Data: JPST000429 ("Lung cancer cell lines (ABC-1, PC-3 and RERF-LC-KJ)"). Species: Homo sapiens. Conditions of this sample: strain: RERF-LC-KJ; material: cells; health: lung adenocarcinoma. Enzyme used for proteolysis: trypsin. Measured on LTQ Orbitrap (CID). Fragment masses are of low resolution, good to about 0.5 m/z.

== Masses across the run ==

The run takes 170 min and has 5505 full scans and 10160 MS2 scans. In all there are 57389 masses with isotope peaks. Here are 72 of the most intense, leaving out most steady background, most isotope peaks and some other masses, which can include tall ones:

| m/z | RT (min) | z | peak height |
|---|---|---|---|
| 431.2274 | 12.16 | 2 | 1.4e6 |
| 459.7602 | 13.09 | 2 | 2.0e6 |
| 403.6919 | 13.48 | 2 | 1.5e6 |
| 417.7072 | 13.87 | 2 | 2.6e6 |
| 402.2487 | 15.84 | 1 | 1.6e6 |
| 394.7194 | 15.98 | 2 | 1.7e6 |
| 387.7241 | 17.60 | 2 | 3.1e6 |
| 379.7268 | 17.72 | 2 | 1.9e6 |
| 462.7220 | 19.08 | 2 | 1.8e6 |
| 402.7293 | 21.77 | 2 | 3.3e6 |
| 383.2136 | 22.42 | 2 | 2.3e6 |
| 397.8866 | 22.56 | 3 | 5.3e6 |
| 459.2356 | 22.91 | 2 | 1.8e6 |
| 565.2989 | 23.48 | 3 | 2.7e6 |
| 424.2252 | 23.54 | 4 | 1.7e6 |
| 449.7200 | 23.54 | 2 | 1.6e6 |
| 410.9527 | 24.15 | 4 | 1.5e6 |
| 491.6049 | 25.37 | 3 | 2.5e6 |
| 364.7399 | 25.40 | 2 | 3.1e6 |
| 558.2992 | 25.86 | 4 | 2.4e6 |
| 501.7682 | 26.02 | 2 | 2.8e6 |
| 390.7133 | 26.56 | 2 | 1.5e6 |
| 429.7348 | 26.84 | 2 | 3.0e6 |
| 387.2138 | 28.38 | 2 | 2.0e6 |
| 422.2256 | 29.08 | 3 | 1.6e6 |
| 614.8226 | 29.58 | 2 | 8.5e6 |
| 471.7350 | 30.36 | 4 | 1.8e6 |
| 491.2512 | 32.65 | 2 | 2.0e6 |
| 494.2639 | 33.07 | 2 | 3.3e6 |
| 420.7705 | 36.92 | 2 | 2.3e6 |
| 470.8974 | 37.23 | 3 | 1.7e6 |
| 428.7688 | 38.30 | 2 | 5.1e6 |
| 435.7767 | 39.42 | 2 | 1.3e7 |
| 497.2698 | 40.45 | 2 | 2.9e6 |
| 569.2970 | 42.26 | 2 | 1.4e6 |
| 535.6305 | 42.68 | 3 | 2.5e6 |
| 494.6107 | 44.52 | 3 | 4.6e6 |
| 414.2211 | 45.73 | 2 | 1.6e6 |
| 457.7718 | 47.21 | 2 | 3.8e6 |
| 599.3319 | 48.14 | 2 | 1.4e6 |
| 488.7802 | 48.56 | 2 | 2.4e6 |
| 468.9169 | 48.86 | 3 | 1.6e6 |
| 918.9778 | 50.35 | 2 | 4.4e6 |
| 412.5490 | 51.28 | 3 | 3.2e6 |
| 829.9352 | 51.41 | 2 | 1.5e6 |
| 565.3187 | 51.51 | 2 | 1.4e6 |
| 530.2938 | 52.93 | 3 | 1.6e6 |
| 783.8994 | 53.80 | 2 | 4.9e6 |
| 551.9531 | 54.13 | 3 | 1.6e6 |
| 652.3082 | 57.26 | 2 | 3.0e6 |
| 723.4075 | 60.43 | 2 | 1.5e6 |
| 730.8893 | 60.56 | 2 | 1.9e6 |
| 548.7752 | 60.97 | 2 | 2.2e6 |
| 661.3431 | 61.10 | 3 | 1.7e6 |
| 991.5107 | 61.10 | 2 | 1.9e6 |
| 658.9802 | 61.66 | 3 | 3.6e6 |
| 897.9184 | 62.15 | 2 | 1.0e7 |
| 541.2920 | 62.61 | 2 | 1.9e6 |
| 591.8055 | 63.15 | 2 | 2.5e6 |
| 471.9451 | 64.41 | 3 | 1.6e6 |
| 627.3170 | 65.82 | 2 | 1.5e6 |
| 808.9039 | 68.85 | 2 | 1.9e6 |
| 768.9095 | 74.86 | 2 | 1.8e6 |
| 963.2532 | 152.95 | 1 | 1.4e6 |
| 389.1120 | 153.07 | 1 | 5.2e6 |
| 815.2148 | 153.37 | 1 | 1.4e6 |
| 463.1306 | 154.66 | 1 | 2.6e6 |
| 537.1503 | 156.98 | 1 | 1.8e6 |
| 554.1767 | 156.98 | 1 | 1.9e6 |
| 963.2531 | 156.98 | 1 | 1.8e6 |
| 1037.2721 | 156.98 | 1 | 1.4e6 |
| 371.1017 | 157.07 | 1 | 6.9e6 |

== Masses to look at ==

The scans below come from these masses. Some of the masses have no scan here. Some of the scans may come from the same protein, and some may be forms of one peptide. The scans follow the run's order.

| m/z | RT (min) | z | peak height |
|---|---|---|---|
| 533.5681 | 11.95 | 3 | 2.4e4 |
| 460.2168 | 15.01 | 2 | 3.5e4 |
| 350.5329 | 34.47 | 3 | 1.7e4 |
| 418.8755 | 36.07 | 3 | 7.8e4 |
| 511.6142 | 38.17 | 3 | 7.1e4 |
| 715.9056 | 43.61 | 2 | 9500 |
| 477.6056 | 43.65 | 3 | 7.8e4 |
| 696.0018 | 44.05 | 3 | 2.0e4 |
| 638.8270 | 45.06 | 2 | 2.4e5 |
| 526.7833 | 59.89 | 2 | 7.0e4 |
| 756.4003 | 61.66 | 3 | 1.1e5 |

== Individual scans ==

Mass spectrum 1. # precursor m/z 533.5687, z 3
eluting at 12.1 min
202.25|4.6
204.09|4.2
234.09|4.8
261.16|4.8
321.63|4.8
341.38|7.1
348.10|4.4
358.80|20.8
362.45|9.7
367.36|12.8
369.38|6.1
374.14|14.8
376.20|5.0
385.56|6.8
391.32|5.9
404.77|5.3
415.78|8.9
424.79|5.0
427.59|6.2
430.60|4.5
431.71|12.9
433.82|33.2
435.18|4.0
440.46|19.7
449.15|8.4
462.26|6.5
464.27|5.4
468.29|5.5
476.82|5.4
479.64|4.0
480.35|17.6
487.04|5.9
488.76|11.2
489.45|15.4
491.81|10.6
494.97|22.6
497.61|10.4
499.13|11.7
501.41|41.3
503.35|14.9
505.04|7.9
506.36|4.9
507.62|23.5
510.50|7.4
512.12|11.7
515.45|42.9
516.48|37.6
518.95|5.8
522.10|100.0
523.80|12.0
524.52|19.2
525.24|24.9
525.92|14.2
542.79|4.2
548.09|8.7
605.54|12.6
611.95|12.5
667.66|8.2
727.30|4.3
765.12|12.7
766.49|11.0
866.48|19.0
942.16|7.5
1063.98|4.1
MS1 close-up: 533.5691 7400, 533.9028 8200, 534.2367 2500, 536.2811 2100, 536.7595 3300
Annotated peaks: none made
First choice: none found

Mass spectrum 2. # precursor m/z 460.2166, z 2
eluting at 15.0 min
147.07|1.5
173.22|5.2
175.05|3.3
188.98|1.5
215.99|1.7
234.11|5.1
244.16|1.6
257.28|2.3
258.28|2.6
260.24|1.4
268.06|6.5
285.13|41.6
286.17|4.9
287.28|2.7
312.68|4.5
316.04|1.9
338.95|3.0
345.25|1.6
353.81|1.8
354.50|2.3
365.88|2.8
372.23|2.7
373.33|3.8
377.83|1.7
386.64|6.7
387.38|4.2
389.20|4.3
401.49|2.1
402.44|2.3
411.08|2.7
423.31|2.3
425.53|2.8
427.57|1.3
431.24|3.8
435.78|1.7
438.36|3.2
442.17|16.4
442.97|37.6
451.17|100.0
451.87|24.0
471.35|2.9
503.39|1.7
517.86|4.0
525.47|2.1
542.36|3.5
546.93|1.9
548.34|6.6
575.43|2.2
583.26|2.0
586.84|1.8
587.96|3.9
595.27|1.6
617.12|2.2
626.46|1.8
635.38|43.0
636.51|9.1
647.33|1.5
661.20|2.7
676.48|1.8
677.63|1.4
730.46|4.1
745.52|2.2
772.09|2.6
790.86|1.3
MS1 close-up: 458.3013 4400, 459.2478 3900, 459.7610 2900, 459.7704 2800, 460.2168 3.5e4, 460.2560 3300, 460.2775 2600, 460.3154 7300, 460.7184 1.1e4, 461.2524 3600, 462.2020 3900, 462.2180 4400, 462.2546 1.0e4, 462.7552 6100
Annotated peaks: 451.17: precursor-H2O 2+, 635.38: y5, 285.13: b2, 636.51: y5 13C, 548.34: y4, 175.05: y1, 372.23: b3, 257.28: a2, 745.52: b6
First choice: FHSMNQR
Confidence: 0.98
Close rivals: nothing close

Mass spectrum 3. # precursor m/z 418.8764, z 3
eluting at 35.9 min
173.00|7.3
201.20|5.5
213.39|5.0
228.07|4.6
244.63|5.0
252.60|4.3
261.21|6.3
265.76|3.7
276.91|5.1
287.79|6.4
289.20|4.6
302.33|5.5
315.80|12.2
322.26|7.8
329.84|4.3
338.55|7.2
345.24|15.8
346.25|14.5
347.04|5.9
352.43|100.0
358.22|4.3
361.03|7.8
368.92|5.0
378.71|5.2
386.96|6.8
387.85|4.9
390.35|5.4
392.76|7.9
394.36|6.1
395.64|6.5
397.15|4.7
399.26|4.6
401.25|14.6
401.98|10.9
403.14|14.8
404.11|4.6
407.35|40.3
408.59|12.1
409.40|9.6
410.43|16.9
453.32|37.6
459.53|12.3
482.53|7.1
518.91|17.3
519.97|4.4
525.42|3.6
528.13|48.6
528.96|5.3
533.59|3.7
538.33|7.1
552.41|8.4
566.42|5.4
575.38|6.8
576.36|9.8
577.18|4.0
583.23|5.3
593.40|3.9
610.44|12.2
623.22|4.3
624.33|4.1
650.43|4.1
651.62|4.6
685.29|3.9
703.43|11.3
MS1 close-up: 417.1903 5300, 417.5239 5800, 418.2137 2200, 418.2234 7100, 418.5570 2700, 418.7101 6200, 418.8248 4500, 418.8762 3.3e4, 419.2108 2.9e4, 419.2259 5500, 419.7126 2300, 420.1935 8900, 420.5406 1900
Annotated peaks: 352.43: b6 2+, 528.13: y8 2+, 453.32: y3, 518.91: y8-H2O 2+, 345.24: y5 2+, 403.14: y6 2+, 459.53: y7 2+, 703.43: b6, 401.98: b7 2+, 552.41: y4, 322.26: y2, 201.20: b2, 566.42: b5
First choice: AEHLDHVMFR
Confidence: 0.99
Close rivals: nothing close

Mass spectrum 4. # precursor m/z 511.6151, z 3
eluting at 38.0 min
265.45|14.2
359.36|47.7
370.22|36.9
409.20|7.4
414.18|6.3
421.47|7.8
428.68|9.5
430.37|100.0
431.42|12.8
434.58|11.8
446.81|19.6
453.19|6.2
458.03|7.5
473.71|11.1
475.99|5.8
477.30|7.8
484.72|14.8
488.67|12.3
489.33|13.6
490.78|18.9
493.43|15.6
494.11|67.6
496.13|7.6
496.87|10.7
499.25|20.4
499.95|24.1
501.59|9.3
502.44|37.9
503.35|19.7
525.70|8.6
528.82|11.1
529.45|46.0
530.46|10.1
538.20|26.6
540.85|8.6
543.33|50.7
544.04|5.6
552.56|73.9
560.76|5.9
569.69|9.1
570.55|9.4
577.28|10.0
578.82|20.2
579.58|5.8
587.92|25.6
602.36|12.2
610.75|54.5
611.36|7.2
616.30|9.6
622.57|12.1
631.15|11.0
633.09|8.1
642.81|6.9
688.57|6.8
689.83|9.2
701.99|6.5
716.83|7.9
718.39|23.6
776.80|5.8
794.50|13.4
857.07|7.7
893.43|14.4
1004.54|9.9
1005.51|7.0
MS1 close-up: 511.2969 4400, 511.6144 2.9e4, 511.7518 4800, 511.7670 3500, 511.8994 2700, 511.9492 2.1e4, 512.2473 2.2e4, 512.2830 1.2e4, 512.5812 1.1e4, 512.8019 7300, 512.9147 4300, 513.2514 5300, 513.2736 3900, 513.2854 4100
Annotated peaks: 430.37: y4, 552.56: b12 2+, 494.11: b11-H2O 2+, 543.33: b12-H2O 2+, 359.36: y3, 529.45: y5, 370.22: y7 2+, 587.92: b13 2+, 499.25: y10 2+, 265.45: y5 2+, 794.50: b9, 431.42: y4 13C, 622.57: b14-H2O 2+ or a7, 530.46: y5 13C, 1004.54: b11, 1005.51: b11 13C, 414.18: y8 2+
First choice: ASSPHGLGSPLVASPR
Confidence: 0.99
Close rivals: nothing close

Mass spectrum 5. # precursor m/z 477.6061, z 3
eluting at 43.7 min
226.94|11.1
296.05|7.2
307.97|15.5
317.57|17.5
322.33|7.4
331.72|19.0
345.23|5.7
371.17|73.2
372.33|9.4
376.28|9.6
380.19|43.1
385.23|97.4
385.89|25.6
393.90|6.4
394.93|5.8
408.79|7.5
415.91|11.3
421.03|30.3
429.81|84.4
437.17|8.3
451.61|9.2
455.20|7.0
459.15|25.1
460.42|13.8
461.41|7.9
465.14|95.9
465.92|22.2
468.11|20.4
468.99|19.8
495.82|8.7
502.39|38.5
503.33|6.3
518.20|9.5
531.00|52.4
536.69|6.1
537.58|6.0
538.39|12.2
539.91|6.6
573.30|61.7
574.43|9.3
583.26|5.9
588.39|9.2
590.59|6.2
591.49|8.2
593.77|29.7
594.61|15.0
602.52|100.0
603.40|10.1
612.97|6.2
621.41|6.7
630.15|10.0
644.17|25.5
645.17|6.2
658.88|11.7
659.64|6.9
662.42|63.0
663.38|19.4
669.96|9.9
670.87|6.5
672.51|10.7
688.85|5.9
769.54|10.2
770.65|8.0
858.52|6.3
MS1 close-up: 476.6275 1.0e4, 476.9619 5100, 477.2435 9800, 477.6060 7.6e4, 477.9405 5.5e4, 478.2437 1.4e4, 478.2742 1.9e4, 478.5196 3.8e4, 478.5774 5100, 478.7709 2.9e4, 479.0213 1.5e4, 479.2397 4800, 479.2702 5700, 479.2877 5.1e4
Annotated peaks: 385.23: y7 2+, 465.14: b10 2+, 429.81: b9 2+, 371.17: y3, 662.42: b7, 573.30: y5, 531.00: b11 2+, 380.19: b8 2+, 502.39: y4, 421.03: y8 2+, 663.38: b7 13C, 331.72: b7 2+, 672.51: y6, 769.54: y7, 372.33: y3 13C, 574.43: y5 13C, 591.49: b6, 858.52: b9, 503.33: y4 13C
First choice: PAHTALAPVAMPVR
Confidence: 0.90
Close rivals: nothing close

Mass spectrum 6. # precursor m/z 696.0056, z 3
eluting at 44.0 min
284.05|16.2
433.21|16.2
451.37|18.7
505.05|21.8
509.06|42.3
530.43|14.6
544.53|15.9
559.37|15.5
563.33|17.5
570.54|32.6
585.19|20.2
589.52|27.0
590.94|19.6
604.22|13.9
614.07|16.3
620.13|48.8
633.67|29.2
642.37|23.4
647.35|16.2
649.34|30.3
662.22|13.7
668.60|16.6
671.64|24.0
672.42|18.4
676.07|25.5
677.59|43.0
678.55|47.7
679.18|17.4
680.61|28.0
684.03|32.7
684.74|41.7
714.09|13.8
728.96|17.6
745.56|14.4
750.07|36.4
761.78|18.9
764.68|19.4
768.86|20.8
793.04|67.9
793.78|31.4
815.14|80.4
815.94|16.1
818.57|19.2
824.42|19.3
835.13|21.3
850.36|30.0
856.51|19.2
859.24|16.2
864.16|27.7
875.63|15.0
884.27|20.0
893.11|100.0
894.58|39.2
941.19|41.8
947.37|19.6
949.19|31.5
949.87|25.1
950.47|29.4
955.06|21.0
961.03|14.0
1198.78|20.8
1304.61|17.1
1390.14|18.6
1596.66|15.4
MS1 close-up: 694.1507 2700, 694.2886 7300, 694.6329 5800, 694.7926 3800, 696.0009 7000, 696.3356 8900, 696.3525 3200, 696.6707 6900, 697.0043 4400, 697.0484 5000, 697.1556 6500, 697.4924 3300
Annotated peaks: 893.11: y17 2+, 815.14: y15 2+, 570.54: y10 2+, 949.19: y18 2+, 649.34: y12 2+, 633.67: y18 3+, 835.13: b16 2+, 1198.78: b12, 590.94: b12-H2O 2+, 947.37: b10, 614.07: y11 2+, 284.05: b3-H2O, 662.22: y6
First choice: STIGVMVTASHNPEEDN[Deamidated]GVK
Confidence: 0.60
Close rivals: nothing close

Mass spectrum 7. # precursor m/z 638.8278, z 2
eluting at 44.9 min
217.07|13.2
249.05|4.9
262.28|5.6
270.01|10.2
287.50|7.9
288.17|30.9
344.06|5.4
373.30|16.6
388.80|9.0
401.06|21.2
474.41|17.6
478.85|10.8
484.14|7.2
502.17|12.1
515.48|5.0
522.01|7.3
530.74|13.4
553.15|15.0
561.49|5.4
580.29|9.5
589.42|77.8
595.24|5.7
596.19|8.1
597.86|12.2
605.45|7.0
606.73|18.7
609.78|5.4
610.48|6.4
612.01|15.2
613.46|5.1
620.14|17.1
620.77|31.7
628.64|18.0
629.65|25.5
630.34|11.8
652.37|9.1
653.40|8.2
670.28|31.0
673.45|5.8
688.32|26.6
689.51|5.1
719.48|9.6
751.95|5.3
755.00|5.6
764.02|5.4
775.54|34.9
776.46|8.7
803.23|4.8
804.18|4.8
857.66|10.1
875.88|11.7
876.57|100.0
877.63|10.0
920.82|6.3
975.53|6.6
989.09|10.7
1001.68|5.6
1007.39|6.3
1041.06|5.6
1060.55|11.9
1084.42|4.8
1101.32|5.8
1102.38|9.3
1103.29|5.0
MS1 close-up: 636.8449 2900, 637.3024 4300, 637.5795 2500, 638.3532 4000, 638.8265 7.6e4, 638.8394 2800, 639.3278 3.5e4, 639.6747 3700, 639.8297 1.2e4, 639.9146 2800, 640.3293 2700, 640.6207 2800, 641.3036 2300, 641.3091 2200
Annotated peaks: 876.57: y8, 589.42: y5 or b6, 775.54: y7, 670.28: b7-H2O, 288.17: y2 or b3, 688.32: y6 or b7, 629.65: precursor-H2O 2+, 401.06: b4, 474.41: y4 or a5, 373.30: a4, 530.74: y10 2+, 217.07: b2, 502.17: b5, 1060.55: y10, 270.01: b3-H2O, 877.63: y8 13C, 1102.38: b11, 776.46: y7 13C, 484.14: b5-H2O, 595.24: y11 2+, 1103.29: b11 13C, 803.23: b8, 1084.42: b11-H2O
First choice: SEAITSVDDAIR
Confidence: 0.99
Close rivals: nothing close

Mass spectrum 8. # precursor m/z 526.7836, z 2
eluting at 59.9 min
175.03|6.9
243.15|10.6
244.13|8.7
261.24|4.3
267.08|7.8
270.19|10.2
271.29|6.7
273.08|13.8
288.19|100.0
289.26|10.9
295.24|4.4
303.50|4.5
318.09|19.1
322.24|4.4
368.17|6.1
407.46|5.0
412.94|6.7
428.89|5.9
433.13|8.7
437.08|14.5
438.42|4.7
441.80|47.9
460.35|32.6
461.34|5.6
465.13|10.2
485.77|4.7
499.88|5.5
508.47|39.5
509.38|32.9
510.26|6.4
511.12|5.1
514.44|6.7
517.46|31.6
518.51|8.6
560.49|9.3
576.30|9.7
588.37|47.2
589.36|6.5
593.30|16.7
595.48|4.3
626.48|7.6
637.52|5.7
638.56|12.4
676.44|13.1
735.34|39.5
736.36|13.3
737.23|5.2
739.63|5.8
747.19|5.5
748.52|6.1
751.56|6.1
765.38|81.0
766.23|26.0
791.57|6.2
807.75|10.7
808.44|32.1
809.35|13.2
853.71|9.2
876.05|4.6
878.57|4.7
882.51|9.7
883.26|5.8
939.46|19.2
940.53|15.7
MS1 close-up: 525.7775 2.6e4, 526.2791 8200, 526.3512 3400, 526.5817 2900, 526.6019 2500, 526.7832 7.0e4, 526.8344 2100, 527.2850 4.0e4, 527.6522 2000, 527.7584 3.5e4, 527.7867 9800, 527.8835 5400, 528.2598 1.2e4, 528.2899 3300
Annotated peaks: 288.19: y2, 765.38: b7, 441.80: y7 2+, 588.37: y5, 735.34: y6, 460.35: y4, 517.46: precursor-H2O 2+, 766.23: b7 13C, 939.46: y8, 318.09: b3, 593.30: b5, 736.36: y6 13C, 465.13: b4, 270.19: y2-H2O, 576.30: b5-NH3, 882.51: y7, 175.03: y1, 589.36: y5 13C, 368.17: y6 2+, 461.34: y4 13C, 878.57: b8
First choice: IGFFQGDIR
Confidence: 0.99
Close rivals: nothing close

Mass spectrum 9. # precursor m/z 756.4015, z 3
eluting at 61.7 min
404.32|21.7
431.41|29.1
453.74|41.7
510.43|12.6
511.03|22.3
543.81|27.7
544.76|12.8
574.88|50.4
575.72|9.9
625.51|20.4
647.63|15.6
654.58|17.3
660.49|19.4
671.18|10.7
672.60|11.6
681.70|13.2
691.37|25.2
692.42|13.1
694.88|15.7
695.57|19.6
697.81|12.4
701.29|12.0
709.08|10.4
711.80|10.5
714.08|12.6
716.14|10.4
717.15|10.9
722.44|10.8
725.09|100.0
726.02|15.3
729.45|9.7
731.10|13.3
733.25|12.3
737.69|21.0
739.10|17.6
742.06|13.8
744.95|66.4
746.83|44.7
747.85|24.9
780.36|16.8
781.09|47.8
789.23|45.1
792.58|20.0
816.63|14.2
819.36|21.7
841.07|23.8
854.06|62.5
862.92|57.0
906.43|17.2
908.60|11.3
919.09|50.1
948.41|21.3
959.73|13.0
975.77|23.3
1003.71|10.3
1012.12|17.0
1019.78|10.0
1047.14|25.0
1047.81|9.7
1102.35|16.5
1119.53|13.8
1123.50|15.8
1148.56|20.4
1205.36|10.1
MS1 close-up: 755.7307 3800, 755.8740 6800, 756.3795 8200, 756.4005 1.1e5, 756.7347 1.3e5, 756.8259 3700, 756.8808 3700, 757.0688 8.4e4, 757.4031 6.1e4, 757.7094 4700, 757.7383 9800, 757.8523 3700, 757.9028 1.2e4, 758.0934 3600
Annotated peaks: 919.09: b17 2+, 431.41: y4, 948.41: b9, 660.49: y12 2+, 1012.12: y19 2+, 510.43: b10 2+, 1019.78: b10
First choice: MIMALVSDSALFNTREGRAGK
Confidence: 0.40
Close rivals: nothing close

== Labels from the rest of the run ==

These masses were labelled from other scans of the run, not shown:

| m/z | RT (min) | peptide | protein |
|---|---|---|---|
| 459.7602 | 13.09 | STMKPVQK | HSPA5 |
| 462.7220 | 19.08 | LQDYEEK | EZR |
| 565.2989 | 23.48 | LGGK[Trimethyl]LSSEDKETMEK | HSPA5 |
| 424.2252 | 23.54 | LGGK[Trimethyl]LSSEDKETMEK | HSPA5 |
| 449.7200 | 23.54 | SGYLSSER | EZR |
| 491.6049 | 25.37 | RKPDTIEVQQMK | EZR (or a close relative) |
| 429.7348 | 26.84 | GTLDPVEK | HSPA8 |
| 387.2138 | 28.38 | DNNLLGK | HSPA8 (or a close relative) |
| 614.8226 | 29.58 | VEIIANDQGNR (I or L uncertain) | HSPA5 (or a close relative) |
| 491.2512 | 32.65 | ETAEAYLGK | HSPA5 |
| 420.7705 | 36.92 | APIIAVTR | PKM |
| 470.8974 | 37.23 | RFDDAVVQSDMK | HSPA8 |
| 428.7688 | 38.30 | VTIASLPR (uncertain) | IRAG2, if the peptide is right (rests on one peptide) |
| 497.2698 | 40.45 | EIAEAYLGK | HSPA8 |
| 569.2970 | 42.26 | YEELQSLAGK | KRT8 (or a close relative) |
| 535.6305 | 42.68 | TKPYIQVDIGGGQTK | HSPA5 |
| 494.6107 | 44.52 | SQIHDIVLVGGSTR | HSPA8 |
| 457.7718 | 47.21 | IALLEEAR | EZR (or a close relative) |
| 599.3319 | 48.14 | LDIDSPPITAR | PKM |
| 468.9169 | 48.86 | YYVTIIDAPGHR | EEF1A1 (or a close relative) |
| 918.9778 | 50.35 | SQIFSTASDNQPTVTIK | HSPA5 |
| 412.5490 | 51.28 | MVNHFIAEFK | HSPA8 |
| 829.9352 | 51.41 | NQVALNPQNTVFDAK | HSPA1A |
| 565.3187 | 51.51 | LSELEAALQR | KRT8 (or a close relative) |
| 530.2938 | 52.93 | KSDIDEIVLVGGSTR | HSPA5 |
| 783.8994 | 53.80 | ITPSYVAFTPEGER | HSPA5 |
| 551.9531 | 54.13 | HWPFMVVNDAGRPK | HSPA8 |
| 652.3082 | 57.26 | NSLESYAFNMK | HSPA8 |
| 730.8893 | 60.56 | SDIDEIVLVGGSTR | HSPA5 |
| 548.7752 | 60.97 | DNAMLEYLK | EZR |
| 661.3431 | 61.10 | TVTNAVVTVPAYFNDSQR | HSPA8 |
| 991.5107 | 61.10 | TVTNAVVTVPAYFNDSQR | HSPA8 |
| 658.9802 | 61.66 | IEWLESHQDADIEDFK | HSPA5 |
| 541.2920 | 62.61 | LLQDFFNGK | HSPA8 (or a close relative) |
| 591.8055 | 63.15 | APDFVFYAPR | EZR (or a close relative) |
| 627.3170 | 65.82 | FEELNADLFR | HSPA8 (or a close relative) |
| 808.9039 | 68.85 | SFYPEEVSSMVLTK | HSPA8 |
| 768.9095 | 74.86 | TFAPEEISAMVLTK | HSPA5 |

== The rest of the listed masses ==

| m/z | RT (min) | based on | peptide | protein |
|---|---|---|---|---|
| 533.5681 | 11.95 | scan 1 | unknown | - |
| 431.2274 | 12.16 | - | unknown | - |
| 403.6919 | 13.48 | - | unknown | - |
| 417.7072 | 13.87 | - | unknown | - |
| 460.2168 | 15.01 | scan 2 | FHSMNQR | EPS8L2 |
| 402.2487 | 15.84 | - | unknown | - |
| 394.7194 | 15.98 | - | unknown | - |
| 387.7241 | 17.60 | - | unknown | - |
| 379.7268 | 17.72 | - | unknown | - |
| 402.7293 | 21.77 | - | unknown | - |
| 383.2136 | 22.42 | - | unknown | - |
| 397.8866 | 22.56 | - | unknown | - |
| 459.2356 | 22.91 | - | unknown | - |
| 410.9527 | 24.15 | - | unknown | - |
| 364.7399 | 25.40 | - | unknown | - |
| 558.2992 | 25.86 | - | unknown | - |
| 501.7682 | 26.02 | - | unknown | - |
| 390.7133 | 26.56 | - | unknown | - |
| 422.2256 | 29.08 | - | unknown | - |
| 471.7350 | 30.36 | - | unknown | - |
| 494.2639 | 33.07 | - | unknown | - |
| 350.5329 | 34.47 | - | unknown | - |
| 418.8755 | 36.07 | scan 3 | AEHLDHVMFR | PGM3 |
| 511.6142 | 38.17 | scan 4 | ASSPHGLGSPLVASPR | TNS4 |
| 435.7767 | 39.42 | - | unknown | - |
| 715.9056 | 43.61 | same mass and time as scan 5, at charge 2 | PAHTALAPVAMPVR | - |
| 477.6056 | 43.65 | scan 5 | PAHTALAPVAMPVR | - |
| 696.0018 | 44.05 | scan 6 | STIGVMVTASHNPEEDN[Deamidated]GVK (uncertain) | PGM3, if the peptide is right |
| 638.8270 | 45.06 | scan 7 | SEAITSVDDAIR | EPS8L2 |
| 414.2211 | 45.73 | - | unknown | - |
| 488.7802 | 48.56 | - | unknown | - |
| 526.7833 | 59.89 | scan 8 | IGFFQGDIR | ACSL1 |
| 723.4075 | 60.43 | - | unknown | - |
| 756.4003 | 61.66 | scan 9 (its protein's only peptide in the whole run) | MIMALVSDSALFNTREGRAGK (only a guess) | PLA2G4A, if the peptide is right (rests on one peptide) |
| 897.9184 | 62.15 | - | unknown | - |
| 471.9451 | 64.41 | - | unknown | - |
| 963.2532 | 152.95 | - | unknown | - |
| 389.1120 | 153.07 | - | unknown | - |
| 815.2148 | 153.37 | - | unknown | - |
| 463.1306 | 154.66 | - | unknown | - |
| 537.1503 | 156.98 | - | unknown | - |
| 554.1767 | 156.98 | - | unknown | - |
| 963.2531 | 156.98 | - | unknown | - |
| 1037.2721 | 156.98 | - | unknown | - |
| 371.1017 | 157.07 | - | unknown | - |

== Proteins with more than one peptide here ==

- Scans 2 and 7: 2 peptides of Epidermal growth factor receptor kinase substrate 8-like protein 2 (EPS8L2, Q9H6S3). These scans cover residues 65-76 and 704-710 of its 715 residues.